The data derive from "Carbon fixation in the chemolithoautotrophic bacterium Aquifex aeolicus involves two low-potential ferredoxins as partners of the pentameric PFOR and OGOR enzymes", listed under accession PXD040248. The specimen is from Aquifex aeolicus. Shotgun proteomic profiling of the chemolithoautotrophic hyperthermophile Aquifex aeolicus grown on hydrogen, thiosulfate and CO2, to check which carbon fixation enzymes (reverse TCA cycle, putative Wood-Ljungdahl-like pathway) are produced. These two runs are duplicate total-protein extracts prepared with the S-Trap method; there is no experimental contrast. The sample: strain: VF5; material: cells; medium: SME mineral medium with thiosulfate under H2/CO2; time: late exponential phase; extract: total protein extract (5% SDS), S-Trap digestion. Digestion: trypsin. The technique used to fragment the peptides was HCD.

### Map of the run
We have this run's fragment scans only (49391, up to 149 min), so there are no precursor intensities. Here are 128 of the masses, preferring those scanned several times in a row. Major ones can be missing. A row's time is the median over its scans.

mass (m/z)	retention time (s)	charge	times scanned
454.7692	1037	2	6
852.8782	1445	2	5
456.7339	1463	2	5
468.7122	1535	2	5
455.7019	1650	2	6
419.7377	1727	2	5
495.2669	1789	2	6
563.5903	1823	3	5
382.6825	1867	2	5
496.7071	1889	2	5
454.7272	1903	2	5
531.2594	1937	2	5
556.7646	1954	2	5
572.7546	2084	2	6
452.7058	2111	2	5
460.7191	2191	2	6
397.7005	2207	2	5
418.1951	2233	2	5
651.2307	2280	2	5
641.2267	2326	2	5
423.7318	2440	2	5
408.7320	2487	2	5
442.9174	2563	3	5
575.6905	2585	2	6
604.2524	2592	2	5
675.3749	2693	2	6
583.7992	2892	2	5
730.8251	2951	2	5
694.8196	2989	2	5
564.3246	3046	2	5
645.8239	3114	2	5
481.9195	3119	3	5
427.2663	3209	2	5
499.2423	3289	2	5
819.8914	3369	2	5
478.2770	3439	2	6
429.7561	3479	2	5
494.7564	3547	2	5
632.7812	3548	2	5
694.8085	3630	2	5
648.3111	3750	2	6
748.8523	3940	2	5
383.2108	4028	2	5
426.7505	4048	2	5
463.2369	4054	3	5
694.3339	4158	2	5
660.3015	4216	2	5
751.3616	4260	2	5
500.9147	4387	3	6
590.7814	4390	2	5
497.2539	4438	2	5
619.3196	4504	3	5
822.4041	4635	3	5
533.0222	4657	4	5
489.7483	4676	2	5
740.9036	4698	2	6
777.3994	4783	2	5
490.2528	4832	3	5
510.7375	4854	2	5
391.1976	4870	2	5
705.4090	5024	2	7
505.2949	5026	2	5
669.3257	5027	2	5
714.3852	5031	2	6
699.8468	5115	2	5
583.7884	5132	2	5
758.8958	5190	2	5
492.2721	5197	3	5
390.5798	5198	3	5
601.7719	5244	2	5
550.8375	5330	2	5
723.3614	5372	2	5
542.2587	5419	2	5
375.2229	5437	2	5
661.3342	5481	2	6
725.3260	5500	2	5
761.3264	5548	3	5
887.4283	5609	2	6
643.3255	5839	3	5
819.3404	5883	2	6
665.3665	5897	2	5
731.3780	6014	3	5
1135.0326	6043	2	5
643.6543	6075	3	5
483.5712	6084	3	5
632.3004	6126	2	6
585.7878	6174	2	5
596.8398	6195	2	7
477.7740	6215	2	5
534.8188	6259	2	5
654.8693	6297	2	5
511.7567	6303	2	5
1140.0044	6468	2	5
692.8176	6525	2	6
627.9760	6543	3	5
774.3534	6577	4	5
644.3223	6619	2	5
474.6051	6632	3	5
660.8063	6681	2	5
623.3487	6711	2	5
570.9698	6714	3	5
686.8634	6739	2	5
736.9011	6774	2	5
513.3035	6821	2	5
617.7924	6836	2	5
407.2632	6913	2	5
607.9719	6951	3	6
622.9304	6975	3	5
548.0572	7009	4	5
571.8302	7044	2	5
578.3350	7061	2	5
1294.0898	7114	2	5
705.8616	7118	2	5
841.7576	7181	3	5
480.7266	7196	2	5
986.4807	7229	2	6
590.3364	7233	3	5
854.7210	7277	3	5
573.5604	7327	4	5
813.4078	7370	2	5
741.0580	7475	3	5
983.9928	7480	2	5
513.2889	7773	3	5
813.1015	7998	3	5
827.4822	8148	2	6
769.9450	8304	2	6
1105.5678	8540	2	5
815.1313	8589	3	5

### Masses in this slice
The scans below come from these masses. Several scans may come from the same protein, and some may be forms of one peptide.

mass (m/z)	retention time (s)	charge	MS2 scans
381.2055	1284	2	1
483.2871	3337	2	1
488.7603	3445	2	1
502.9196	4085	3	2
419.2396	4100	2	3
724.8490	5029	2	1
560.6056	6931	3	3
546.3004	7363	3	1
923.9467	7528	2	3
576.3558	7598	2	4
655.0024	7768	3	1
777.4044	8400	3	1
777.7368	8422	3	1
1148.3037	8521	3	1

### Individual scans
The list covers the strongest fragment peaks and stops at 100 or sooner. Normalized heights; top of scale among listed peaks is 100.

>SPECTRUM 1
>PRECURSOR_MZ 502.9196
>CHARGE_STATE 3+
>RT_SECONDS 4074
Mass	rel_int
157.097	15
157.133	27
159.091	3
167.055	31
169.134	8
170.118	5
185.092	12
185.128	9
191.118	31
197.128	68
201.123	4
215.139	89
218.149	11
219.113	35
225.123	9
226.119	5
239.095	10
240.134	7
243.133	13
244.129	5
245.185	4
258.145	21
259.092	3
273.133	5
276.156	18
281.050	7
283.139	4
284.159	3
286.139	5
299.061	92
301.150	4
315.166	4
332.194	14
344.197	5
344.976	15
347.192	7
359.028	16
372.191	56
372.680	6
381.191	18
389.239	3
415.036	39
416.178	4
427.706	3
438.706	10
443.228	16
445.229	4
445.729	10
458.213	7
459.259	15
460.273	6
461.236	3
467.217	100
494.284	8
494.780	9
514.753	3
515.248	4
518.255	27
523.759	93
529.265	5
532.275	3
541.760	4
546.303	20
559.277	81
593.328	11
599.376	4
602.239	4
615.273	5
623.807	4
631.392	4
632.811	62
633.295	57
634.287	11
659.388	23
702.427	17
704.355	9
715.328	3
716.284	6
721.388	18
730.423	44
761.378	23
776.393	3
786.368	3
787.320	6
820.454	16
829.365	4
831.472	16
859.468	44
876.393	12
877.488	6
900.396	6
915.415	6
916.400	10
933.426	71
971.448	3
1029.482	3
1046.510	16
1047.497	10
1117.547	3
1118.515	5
Identified fragments: 157.13 internal AI-CO | 185.13 internal AI | 191.12 internal FA-CO | 201.12 y_2-NH3 | 215.14 a_2 | 218.15 y_2 | 219.11 internal FA | 225.12 b_2-H2O | 243.13 b_2 | 244.13 internal DK | 286.14 internal IGD | 301.15 internal GDK | 315.17 y_3-NH3 | 332.19 y_3 | 372.19 b_3-H2O | 372.68 y_7-NH3 2+ | 381.19 y_7 2+ | 416.18 internal GDKD | 438.71 y_8 2+ | 443.23 b_4-H2O | 458.21 y_9-H2O 2+ | 461.24 b_4 | 467.22 y_9 2+ | 514.75 b_10-H2O 2+ | 515.25 b_10-NH3 2+ | 518.26 y_5 | 523.76 b_10 2+ | 559.28 y_11 2+ | 615.27 y_6-H2O | 623.81 y_12-H2O 2+ | 632.81 y_12 2+ | 761.38 y_7 | 915.42 y_9-H2O | 916.40 y_9-NH3 | 933.43 y_9 | 1029.48 b_10-NH3 | 1046.51 b_10 | 1117.55 y_11
Candidate: EIFAIGDKDGENAK (confidence 0.99)

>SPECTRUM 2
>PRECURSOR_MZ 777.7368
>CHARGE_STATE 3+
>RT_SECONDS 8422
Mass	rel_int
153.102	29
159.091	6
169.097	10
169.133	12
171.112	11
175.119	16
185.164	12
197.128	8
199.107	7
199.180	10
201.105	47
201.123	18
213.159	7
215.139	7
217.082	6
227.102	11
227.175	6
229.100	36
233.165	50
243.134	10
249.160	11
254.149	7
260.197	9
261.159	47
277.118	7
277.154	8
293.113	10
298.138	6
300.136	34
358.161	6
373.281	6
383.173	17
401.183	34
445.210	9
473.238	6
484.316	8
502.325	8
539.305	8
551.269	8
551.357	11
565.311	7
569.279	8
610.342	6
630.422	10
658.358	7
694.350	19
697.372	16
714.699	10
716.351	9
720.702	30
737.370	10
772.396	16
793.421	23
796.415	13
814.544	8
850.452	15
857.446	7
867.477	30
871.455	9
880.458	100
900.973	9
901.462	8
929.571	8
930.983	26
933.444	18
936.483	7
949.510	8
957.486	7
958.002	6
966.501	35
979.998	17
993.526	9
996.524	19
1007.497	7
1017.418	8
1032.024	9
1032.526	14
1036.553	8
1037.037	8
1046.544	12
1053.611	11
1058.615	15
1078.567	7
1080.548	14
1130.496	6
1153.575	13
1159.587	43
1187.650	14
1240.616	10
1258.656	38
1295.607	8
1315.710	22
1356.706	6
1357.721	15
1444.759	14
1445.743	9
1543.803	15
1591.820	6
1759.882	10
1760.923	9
Identified fragments: 153.10 b_2-H2O | 171.11 b_2 | 260.20 y_2 | 300.14 internal PMA | 373.28 y_3 | 401.18 internal PMAT | 445.21 internal PAFE | 484.32 y_4-H2O | 502.33 y_4 | 569.28 internal PMATPA | 630.42 y_5 | 658.36 y_12 2+ | 720.70 y_20 3+ | 796.42 y_14 2+ | 814.54 y_7 | 871.46 y_16-H2O 2+ | 880.46 y_16 2+ | 929.57 y_8 | 930.98 y_17 2+ | 966.50 y_18 2+ | 1032.02 y_19 2+ | 1032.53 y_19 2+ M+1 | 1058.62 y_9 | 1080.55 y_20 2+ | 1187.65 y_10 | 1315.71 y_12 | 1444.76 y_13 | 1591.82 y_14
Candidate: GIPMATPAFEGAEEDAIKELLK with an M+1 precursor (confidence 0.99)

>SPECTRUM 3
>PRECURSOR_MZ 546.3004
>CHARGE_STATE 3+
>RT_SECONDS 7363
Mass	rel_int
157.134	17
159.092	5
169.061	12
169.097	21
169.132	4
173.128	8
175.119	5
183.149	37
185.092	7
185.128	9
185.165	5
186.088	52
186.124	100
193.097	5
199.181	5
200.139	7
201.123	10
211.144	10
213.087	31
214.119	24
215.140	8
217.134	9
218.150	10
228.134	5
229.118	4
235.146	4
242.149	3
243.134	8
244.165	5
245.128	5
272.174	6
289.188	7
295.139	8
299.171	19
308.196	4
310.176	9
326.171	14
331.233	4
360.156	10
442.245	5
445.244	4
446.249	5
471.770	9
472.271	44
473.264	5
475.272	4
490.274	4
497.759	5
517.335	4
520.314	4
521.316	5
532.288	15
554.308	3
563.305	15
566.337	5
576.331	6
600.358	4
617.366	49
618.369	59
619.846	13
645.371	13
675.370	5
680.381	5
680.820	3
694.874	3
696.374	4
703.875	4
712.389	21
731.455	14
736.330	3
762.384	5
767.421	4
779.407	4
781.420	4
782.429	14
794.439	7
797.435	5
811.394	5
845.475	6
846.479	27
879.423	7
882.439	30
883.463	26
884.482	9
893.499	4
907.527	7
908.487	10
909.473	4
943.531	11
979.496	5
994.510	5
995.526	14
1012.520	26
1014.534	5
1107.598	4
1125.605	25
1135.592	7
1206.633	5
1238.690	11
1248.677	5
Identified fragments: 159.09 Imm-W | 186.12 a_2 | 200.14 y_2-H2O | 201.12 y_2-NH3 | 214.12 b_2 | 218.15 y_2 | 289.19 y_3 | 299.17 internal GQI | 442.25 y_8 2+ | 475.27 y_4 | 497.76 y_9-H2O 2+ | 532.29 y_5 | 554.31 y_10-H2O 2+ | 563.31 y_10 2+ | 619.85 y_11 2+ | 645.37 y_6 | 675.37 y_12-NH3 2+ | 703.88 y_13-NH3 2+ | 712.39 y_13 2+ | 782.43 y_7 | 994.51 y_9-H2O | 1012.52 y_9 | 1107.60 y_10-H2O | 1125.61 y_10 | 1238.69 y_11
Candidate: NVGQILETHLGWAAK (confidence 0.99)

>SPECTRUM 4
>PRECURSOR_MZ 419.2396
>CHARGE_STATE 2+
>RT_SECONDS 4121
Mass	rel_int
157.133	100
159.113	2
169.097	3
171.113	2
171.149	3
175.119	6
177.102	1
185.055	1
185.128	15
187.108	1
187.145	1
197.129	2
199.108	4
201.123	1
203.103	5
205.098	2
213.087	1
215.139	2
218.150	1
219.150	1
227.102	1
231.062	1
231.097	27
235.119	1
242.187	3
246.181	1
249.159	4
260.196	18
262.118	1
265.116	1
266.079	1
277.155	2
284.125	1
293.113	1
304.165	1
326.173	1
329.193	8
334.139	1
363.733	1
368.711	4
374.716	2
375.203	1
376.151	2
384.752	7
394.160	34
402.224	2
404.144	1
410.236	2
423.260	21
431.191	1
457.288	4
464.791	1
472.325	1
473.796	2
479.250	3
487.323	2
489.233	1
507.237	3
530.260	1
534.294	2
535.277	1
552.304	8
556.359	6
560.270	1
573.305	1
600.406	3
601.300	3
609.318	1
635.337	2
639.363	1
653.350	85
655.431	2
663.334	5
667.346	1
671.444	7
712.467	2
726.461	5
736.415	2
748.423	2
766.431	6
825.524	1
Identified fragments: 157.13 a_2 | 185.13 b_2 | 187.15 internal IT-CO | 197.13 internal IT-H2O | 203.10 internal TE-CO | 213.09 internal TE-H2O | 215.14 internal IT | 231.10 internal TE | 242.19 y_2-H2O | 249.16 internal YL-CO | 260.20 y_2 | 265.12 internal EY-CO | 277.16 internal YL | 293.11 internal EY | 374.72 y_6-H2O 2+ | 376.15 internal TEY-H2O | 394.16 internal TEY | 410.24 precursor-H2O 2+ | 423.26 y_3 | 534.29 y_4-H2O | 535.28 y_4-NH3 | 552.30 y_4 | 560.27 b_5-H2O | 635.34 y_5-H2O | 653.35 y_5 | 748.42 y_6-H2O | 766.43 y_6
Candidate: AITEYLK (confidence 0.99)

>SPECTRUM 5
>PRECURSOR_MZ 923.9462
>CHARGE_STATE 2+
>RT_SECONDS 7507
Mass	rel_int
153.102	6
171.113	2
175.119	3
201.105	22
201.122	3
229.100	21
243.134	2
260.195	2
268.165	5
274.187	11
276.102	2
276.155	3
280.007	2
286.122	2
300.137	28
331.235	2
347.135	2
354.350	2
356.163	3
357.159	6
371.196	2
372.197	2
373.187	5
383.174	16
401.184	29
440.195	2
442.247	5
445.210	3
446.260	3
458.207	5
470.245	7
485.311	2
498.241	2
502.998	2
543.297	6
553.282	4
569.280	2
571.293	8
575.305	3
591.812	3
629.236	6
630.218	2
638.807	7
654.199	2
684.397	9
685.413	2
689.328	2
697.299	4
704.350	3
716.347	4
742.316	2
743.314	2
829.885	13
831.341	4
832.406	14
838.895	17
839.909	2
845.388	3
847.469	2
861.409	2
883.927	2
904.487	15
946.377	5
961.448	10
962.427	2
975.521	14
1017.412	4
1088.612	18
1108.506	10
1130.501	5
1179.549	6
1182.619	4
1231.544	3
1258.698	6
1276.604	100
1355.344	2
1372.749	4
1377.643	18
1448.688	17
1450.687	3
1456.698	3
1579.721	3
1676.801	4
Identified fragments: 153.10 b_2-H2O | 171.11 b_2 | 201.11 internal PM-CO | 229.10 internal PM | 260.20 y_2 | 268.17 b_3 | 300.14 internal PMA | 331.24 y_3 | 401.18 internal PMAT | 442.25 a_5 | 445.21 internal PAFE | 446.26 y_4 | 470.25 b_5 | 498.24 internal PMATP | 543.30 a_6 | 553.28 b_6-H2O | 571.29 b_6 | 575.31 y_5 | 638.81 y_12 2+ | 689.33 y_13 2+ | 704.35 y_6 | 716.35 y_14-NH3 2+ | 829.89 y_16-H2O 2+ | 832.41 y_8 | 838.90 y_16 2+ | 961.45 y_9 | 1108.51 y_10 | 1179.55 y_11 | 1276.60 y_12 | 1377.64 y_13 | 1448.69 y_14 | 1579.72 y_15 | 1676.80 y_16
Candidate: GIPMATPAFEGAEEDAIK (confidence 0.99)
Another precursor seems to contribute: EAM[+15.9949]QNGILAGYPVVDVR [z=2] - 175.12 y_1 | 274.19 y_2 | 847.47 y_7 | 904.49 y_8 | 975.52 y_9 | 1088.61 y_10 | 1372.75 y_13

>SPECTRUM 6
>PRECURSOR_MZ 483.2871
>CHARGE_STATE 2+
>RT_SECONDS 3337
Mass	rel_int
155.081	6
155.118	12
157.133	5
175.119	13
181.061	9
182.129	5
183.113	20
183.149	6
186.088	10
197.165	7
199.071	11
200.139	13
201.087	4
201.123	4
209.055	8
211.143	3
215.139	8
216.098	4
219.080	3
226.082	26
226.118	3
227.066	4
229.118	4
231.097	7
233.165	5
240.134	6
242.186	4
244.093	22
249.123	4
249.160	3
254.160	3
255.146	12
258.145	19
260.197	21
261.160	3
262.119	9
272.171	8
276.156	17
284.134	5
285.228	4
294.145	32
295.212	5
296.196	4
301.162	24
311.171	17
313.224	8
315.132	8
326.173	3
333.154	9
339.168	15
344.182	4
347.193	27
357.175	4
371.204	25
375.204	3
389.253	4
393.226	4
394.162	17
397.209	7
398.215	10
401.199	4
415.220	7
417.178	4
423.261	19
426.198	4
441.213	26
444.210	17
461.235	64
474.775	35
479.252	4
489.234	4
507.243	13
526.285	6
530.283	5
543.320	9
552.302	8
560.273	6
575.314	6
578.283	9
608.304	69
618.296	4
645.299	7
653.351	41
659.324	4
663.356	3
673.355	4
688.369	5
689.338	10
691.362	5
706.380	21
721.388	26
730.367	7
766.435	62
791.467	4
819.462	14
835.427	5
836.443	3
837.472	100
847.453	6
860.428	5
Relative to scan 4, this peptide measures about 128.10 Da heavier. The peaks in common include scan 4's y_2, y_3, y_4, y_5 and y_6. Moved by the same mass: that scan's b_2 to 313.22 (b_3 here).
Identified fragments: 182.13 b_2-H2O | 183.11 b_2-NH3 | 200.14 b_2 | 242.19 y_2-H2O | 260.20 y_2 | 285.23 a_3 | 295.21 b_3-H2O | 296.20 b_3-NH3 | 313.22 b_3 | 326.17 internal ITE-H2O | 344.18 internal ITE | 375.20 y_6-NH3 2+ | 394.16 internal TEY | 415.22 internal AITE | 423.26 y_3 | 474.78 precursor-NH3 2+ | 507.24 internal ITEY | 526.29 b_5-NH3 | 543.32 b_5 | 552.30 y_4 | 653.35 y_5 | 688.37 b_6-H2O | 706.38 b_6 | 766.44 y_6 | 791.47 a_7 | 819.46 b_7 | 837.47 y_7
Candidate: KAITEYLK (confidence 0.99)

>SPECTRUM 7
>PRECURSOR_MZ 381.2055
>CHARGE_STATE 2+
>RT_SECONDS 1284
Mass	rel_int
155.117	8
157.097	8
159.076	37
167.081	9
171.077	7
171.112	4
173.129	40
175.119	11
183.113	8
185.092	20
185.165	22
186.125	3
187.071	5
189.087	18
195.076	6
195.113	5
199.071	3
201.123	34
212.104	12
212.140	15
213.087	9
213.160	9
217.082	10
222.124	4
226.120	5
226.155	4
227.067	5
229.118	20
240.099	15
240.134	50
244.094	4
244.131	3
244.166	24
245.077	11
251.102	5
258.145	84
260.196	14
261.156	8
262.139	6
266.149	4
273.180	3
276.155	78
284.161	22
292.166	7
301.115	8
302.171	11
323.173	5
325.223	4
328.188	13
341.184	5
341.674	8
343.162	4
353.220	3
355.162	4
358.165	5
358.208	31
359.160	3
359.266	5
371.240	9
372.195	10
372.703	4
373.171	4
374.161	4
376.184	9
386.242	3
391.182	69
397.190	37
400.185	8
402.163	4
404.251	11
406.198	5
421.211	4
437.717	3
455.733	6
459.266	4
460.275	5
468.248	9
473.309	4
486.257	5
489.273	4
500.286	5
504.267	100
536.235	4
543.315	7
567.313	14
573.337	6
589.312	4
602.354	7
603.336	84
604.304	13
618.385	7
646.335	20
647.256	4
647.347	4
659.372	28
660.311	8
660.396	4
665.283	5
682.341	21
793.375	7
Identified fragments: 159.08 b_2 | 173.13 internal TV-CO | 183.11 internal TV-H2O | 185.17 internal VI-CO | 201.12 internal TV | 213.16 internal VI | 217.08 internal DE-CO | 227.07 internal DE-H2O | 229.12 internal ID | 240.13 b_3-H2O | 245.08 internal DE | 258.15 b_3 | 276.16 y_2 | 302.17 y_5 2+ | 328.19 internal VID | 353.22 b_4-H2O | 373.17 y_3-H2O | 391.18 y_3 | 468.25 b_5-H2O | 486.26 b_5 | 504.27 y_4 | 603.34 y_5
Candidate: GTVIDEK (confidence 0.85)

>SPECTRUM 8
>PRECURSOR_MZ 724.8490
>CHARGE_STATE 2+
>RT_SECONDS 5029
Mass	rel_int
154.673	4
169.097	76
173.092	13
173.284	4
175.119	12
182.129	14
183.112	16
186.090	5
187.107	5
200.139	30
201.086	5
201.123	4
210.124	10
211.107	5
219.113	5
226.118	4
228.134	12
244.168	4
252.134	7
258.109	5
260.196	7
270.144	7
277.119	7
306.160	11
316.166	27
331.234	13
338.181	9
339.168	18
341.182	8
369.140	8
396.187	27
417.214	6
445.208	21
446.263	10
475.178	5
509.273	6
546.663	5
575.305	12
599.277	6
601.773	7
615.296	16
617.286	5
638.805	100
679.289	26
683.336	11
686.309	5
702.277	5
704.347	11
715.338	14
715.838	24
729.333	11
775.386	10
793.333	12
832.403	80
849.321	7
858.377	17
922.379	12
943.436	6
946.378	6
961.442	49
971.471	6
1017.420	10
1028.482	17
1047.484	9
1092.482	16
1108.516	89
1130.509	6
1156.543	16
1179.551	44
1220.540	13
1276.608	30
Against scan 5, the neutral mass is about 398.19 Da lighter. Shared peaks include that scan's y_5, y_6, y_8, y_9, y_10, y_11, y_12 and y_12 2+. Moved by the same mass: scan 5's b_6 to 173.09 (b_2 here).
Identified fragments: 169.10 internal PA | 173.09 b_2 | 201.09 internal AE | 219.11 internal AF | 252.13 b_3-H2O | 258.11 internal EGA | 260.20 y_2 | 270.14 b_3 | 277.12 internal FE | 316.17 internal PAF | 331.23 y_3 | 341.18 b_4 | 417.21 internal TPAF | 445.21 internal PAFE | 446.26 y_4 | 575.31 y_5 | 599.28 b_6-H2O | 617.29 b_6 | 638.81 y_12 2+ | 704.35 y_6 | 715.84 precursor-H2O 2+ | 775.39 y_7 | 832.40 y_8 | 943.44 y_9-H2O | 961.44 y_9 | 1108.52 y_10 | 1179.55 y_11 | 1276.61 y_12
Candidate: ATPAFEGAEEDAIK (confidence 0.99)

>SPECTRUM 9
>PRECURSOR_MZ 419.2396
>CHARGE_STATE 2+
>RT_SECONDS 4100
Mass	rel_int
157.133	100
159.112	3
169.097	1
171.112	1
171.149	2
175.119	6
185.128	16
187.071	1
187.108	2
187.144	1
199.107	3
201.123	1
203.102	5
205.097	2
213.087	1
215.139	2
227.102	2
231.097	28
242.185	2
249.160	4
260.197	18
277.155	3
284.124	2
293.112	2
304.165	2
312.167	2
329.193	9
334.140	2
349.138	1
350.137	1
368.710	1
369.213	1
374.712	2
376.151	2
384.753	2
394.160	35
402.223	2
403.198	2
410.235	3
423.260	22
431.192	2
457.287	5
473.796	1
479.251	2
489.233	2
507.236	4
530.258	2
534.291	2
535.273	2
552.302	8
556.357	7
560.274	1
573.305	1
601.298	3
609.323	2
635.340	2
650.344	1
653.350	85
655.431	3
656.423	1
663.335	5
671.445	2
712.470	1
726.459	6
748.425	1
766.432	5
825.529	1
Same precursor as scan 4 and at about the same time. Shared peaks include scan 4's b_2, y_2, y_3, y_4, y_5 and y_6.
Identified fragments: 157.13 a_2 | 185.13 b_2 | 187.14 internal IT-CO | 203.10 internal TE-CO | 213.09 internal TE-H2O | 215.14 internal IT | 231.10 internal TE | 242.19 y_2-H2O | 249.16 internal YL-CO | 260.20 y_2 | 277.16 internal YL | 293.11 internal EY | 374.71 y_6-H2O 2+ | 376.15 internal TEY-H2O | 394.16 internal TEY | 410.24 precursor-H2O 2+ | 423.26 y_3 | 534.29 y_4-H2O | 535.27 y_4-NH3 | 552.30 y_4 | 560.27 b_5-H2O | 635.34 y_5-H2O | 653.35 y_5 | 748.43 y_6-H2O | 766.43 y_6
Candidate: AITEYLK (confidence 0.99)

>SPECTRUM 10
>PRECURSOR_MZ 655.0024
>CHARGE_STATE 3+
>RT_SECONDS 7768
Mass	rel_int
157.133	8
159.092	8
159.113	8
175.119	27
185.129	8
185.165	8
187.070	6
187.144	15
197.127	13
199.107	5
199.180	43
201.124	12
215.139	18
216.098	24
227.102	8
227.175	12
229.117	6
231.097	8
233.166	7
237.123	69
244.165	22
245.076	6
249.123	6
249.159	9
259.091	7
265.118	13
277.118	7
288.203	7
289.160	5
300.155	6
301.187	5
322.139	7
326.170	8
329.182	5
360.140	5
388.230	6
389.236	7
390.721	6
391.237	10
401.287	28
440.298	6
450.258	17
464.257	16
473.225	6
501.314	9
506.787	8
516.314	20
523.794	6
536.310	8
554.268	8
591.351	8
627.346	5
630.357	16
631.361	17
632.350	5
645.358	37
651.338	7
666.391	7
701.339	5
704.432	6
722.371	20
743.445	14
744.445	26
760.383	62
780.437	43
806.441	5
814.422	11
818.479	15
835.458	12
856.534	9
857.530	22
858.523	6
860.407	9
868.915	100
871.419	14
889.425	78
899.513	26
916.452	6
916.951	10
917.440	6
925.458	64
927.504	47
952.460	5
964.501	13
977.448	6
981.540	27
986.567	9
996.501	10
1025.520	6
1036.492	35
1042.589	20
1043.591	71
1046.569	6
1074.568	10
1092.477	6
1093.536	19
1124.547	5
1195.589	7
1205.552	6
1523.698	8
Identified fragments: 175.12 y_1 | 199.11 internal PE-CO | 199.18 a_2 | 201.12 internal DL-CO | 227.10 internal PE | 227.18 b_2 | 229.12 internal DL | 245.08 internal ED | 249.12 internal FE-CO | 277.12 internal FE | 288.20 y_2 | 390.72 b_7 2+ | 401.29 y_3 | 440.30 b_4 | 464.26 b_8 2+ | 516.31 y_4 | 627.35 y_5-H2O | 645.36 y_5 | 666.39 b_6 | 760.38 y_6 | 780.44 b_7 | 860.41 y_14-NH3 2+ | 868.92 y_14 2+ | 871.42 y_7-H2O | 889.43 y_7 | 899.51 a_8 | 916.45 y_15-H2O 2+ | 916.95 y_15-NH3 2+ | 925.46 y_15 2+ | 927.50 b_8 | 1036.49 y_8 | 1074.57 b_9 | 1523.70 y_12
Candidate: ILGRPENFFEDEDLIR (confidence 0.99)

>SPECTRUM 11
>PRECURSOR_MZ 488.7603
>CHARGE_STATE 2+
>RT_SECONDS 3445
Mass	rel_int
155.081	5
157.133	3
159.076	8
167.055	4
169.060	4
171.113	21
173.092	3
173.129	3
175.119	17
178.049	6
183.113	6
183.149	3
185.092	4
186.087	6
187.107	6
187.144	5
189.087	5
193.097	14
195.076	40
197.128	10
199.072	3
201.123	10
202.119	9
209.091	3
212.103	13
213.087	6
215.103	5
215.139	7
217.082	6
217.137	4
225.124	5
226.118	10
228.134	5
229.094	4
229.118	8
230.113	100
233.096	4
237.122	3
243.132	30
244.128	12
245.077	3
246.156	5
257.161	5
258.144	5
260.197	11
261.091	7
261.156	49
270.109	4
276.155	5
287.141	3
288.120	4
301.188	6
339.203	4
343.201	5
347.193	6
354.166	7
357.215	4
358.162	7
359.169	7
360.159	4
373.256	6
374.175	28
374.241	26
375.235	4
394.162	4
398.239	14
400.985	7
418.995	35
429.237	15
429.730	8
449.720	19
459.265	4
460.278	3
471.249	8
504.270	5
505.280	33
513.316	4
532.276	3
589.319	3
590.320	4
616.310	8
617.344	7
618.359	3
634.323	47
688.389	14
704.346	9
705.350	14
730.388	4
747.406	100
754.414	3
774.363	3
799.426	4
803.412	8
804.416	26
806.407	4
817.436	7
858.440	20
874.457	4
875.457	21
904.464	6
Identified fragments: 202.12 a_2 | 212.10 b_2-H2O | 213.09 b_2-NH3 | 215.14 internal IE-CO | 225.12 internal IE-H2O | 228.13 internal LN | 230.11 b_2 | 233.10 internal EM-CO | 243.13 internal IE | 244.13 y_2-NH3 | 261.09 internal EM | 261.16 y_2 | 343.20 b_3 | 357.22 y_3-NH3 | 374.18 internal IEM | 374.24 y_3 | 505.28 y_4 | 616.31 y_5-H2O | 634.32 y_5 | 747.41 y_6 | 858.44 y_7-NH3 | 875.46 y_7
Candidate: TQIEMLNK (confidence 0.99)
Another precursor seems to contribute: VAVDELAEK [z=2] - 171.11 b_2 | 276.16 y_2 | 347.19 y_3 | 460.28 y_4 | 589.32 y_5 | 704.35 y_6 | 803.41 y_7 | 874.46 y_8

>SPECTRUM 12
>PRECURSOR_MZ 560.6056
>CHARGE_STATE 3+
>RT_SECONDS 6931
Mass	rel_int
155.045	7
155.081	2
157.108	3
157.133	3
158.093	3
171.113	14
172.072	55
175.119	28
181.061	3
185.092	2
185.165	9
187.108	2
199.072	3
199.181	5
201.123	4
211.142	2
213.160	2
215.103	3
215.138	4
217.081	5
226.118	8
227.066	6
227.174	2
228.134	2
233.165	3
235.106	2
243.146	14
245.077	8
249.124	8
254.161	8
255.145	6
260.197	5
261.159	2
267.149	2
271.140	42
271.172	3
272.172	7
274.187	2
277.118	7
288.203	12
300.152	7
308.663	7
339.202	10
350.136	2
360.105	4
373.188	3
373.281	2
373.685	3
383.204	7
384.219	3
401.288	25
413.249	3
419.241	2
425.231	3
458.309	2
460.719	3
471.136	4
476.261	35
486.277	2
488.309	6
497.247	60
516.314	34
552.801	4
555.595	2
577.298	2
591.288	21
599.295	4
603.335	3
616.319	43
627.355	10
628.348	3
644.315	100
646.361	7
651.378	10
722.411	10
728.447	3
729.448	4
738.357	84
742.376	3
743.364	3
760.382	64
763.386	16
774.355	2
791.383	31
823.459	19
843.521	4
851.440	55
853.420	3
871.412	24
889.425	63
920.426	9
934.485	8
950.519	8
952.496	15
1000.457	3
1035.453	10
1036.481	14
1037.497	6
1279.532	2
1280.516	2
Against scan 10, this peptide measures about 283.19 Da lighter. The peaks in common include scan 10's y_1, y_2, y_3, y_4, y_6 and y_7. Shifted by that mass, divided by the ion's charge: scan 10's b_6 to 383.20 (b_3 here), b_7 to 497.25 (b_4 here), b_7 2+ to 249.12 (b_4 2+ here), b_8 to 644.32 (b_5 here), b_9 to 791.38 (b_6 here).
Identified fragments: 157.11 y_1-H2O | 158.09 y_1-NH3 | 175.12 y_1 | 199.18 internal LI-CO | 217.08 internal ED-CO | 227.07 internal ED-H2O | 227.17 internal LI | 245.08 internal ED | 249.12 b_4 2+ | 254.16 b_2 | 277.12 internal FE | 288.20 y_2 | 360.11 internal DED | 383.20 b_3 | 401.29 y_3 | 460.72 b_7 2+ | 497.25 b_4 | 516.31 y_4 | 616.32 a_5 | 644.32 b_5 | 742.38 y_6-H2O | 743.36 y_6-NH3 | 760.38 y_6 | 763.39 a_6 | 774.36 b_6-NH3 | 791.38 b_6 | 871.41 y_7-H2O | 889.43 y_7 | 920.43 b_7 | 1035.45 b_8 | 1279.53 b_10
Candidate: RPENFFEDEDLIR (confidence 0.99)

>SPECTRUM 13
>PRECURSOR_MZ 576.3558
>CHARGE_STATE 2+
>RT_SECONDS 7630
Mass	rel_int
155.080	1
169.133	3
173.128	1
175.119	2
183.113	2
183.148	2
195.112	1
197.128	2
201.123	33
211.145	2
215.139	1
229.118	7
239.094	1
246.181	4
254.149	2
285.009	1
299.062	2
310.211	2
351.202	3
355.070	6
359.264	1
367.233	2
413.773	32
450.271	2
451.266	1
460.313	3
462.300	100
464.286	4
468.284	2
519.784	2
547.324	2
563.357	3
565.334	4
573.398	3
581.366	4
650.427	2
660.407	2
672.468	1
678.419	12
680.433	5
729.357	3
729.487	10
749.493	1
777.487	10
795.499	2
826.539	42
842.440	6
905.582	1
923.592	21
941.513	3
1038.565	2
Identified fragments: 155.08 internal PG | 183.15 internal LP-CO | 195.11 internal PP | 197.13 internal IT-H2O | 201.12 a_2 | 211.15 internal LP | 215.14 internal IT | 229.12 b_2 | 246.18 y_2 | 254.15 internal PGV | 351.20 internal PPGV | 359.26 y_3 | 367.23 internal PGVI | 413.77 y_8 2+ | 460.31 y_4 | 462.30 y_9 2+ | 464.29 internal PPGVI | 468.28 internal PGVIT | 565.33 internal PPGVIT | 573.40 y_5 | 581.37 internal PGVITL | 672.47 y_6 | 729.49 y_7 | 826.54 y_8 | 905.58 y_9-H2O | 923.59 y_9
Candidate: DLPPGVITLVK (confidence 0.99)

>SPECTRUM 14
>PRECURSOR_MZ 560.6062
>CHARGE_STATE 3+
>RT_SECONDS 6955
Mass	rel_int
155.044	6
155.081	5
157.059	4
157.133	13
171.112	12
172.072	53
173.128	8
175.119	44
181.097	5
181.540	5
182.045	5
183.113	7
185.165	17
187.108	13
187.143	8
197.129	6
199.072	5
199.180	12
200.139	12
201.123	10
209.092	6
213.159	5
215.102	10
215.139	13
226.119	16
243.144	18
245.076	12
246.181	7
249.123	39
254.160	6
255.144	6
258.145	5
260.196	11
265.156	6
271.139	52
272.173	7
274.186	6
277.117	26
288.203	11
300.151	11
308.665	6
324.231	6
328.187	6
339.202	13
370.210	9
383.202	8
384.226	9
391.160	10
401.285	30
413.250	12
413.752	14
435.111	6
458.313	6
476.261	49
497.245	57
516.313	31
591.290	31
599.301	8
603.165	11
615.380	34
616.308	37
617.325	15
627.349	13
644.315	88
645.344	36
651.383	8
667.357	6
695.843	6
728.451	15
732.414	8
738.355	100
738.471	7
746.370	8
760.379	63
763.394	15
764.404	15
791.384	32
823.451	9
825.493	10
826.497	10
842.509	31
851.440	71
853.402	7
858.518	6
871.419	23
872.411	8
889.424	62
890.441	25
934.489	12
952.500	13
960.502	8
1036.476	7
Same precursor as scan 12 and at about the same time. Recurring here: that scan's b_5, b_6, y_1, y_2, y_3, y_4, y_6 and y_7.
Identified fragments: 175.12 y_1 | 249.12 b_4 2+ | 254.16 b_2 | 288.20 y_2 | 383.20 b_3 | 391.16 internal ENF | 401.29 y_3 | 497.25 b_4 | 516.31 y_4 | 627.35 y_5-H2O | 644.32 b_5 | 760.38 y_6 | 791.38 b_6 | 871.42 y_7-H2O | 889.42 y_7 | 1036.48 y_8
Candidate: RPENFFEDEDLIR (confidence 0.99)

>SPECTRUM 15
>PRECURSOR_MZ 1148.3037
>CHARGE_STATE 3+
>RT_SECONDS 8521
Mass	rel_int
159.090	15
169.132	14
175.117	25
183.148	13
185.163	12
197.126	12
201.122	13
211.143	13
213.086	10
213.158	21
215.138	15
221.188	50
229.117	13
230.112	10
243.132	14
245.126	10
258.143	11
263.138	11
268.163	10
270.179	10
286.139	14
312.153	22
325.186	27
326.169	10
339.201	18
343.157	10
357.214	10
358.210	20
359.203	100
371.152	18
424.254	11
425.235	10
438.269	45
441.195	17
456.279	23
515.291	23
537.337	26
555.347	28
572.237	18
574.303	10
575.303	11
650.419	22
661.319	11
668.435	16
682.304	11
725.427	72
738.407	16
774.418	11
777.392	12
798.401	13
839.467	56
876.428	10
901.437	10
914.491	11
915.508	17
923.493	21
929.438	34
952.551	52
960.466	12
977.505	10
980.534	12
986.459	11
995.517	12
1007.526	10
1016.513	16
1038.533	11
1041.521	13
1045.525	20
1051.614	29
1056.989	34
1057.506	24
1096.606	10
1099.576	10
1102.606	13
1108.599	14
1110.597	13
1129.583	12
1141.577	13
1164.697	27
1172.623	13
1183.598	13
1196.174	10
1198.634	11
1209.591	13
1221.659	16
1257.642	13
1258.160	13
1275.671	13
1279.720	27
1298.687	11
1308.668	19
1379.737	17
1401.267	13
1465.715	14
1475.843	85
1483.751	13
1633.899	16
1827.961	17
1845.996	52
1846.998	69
Identified fragments: 169.13 internal PV-CO | 175.12 y_1 | 183.15 internal LP-CO | 185.16 internal VI-CO | 197.13 internal PV | 201.12 internal IS | 211.14 internal LP | 213.09 internal PD | 213.16 internal VI | 229.12 internal VE | 245.13 y_2-NH3 | 268.16 internal PLG | 270.18 b_3 | 312.15 internal PVD | 325.19 internal LNP | 326.17 internal PVE | 339.20 b_4-H2O | 357.21 b_4 | 358.21 internal PFL | 359.20 y_3 | 371.15 internal PDGT | 424.25 internal VLNP | 425.24 internal PVDI | 438.27 b_5-H2O | 441.20 internal PVED | 456.28 b_5 | 515.29 y_5 | 537.34 b_6-H2O | 555.35 b_6 | 572.24 internal PVEDM | 650.42 b_7-H2O | 668.44 b_7 | 725.43 y_7 | 839.47 y_8 | 914.49 y_18-H2O 2+ | 923.49 y_18 2+ | 952.55 y_9 | 1051.61 y_10 | 1108.60 b_11 | 1164.70 y_11 | 1221.66 b_12-H2O | 1279.72 y_12 | 1475.84 y_14 | 1483.75 b_14 | 1633.90 y_16 | 1827.96 y_18-H2O | 1846.00 y_18 | 1847.00 y_18 M+1
Candidate: GVISVVLPVEDMPFLPDGTPVDIVLNPLGVPSR with an M+1 precursor (confidence 0.90)

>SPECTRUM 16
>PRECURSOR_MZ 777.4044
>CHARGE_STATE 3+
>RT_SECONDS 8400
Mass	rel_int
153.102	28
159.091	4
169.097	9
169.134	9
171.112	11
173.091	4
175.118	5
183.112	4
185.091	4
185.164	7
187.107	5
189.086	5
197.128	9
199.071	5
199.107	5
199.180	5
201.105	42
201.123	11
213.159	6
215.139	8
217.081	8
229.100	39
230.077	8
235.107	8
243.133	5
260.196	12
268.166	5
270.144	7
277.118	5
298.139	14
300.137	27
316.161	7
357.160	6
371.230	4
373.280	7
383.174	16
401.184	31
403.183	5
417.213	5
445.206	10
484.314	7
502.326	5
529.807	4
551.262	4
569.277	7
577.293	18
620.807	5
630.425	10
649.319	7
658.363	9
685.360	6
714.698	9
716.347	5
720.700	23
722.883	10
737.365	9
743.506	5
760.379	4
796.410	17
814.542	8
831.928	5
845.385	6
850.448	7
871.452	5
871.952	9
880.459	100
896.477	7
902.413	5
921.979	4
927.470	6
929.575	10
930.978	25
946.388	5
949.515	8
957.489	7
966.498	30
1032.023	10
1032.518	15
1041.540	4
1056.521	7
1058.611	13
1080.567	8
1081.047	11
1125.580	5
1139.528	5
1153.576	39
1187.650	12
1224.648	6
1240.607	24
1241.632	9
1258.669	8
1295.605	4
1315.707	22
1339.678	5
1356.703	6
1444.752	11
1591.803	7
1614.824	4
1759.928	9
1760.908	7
Relative to scan 5, the neutral mass is about 483.31 Da heavier. The peaks in common include scan 5's b_2, b_3 and y_2. Moved by the same mass: scan 5's y_3 to 814.54 (y_7 here), y_4 to 929.58 (y_8 here), y_5 to 1058.61 (y_9 here), y_6 to 1187.65 (y_10 here), y_8 to 1315.71 (y_12 here).
Identified fragments: 153.10 b_2-H2O | 169.10 internal PA | 171.11 b_2 | 173.09 internal AT | 199.11 internal TP | 201.11 internal PM-CO | 215.14 internal EL-CO | 229.10 internal PM | 243.13 internal EL | 260.20 y_2 | 268.17 b_3 | 270.14 internal ATP | 277.12 internal FE | 300.14 internal PMA | 371.23 internal IKE | 373.28 y_3 | 401.18 internal PMAT | 417.21 internal TPAF | 445.21 internal PAFE | 484.31 y_4-H2O | 502.33 y_4 | 529.81 y_9 2+ | 569.28 internal PMATPA | 630.43 y_5 | 658.36 y_12 2+ | 720.70 y_20 3+ | 722.88 y_13 2+ | 743.51 y_6 | 796.41 y_14 2+ | 814.54 y_7 | 831.93 y_15 2+ | 871.45 y_16-H2O 2+ | 871.95 y_16-NH3 2+ | 880.46 y_16 2+ | 921.98 y_17-H2O 2+ | 929.58 y_8 | 930.98 y_17 2+ | 957.49 y_18-H2O 2+ | 966.50 y_18 2+ | 1032.02 y_19 2+ | 1032.52 y_19 2+ M+1 | 1058.61 y_9 | 1080.57 y_20 2+ | 1187.65 y_10 | 1258.67 y_11 | 1315.71 y_12 | 1444.75 y_13 | 1591.80 y_14 | 1759.93 y_16
Candidate: GIPMATPAFEGAEEDAIKELLK (confidence 0.99)

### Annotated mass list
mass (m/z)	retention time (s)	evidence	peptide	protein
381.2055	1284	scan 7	GTVIDEK	rpoB
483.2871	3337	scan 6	KAITEYLK	rpoB
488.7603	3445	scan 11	TQIEMLNK	rpoB
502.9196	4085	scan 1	EIFAIGDKDGENAK	rpoB
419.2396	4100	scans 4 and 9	AITEYLK	rpoB
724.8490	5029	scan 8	ATPAFEGAEEDAIK	rpoB
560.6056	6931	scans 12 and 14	RPENFFEDEDLIR	rpoB
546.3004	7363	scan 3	NVGQILETHLGWAAK	rpoB
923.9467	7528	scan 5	GIPMATPAFEGAEEDAIK	rpoB
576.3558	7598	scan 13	DLPPGVITLVK	rpoB
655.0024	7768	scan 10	ILGRPENFFEDEDLIR	rpoB
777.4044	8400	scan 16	GIPMATPAFEGAEEDAIKELLK	rpoB
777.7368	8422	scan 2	GIPMATPAFEGAEEDAIKELLK with an M+1 precursor	rpoB
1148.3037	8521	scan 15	GVISVVLPVEDMPFLPDGTPVDIVLNPLGVPSR with an M+1 precursor	rpoB

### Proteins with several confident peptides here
- Scans 1, 2, 3, 4, 5, 6, 7, 8, 9, 10, 11, 12, 13, 14, 15 and 16: 13 peptides of DNA-directed RNA polymerase subunit beta (rpoB, O67762). These scans cover residues 1083-1089, 1098-1113, 1124-1131, 1145-1155, 1178-1210, 1212-1226, 1243-1264 and 1289-1310 of its 1468 residues.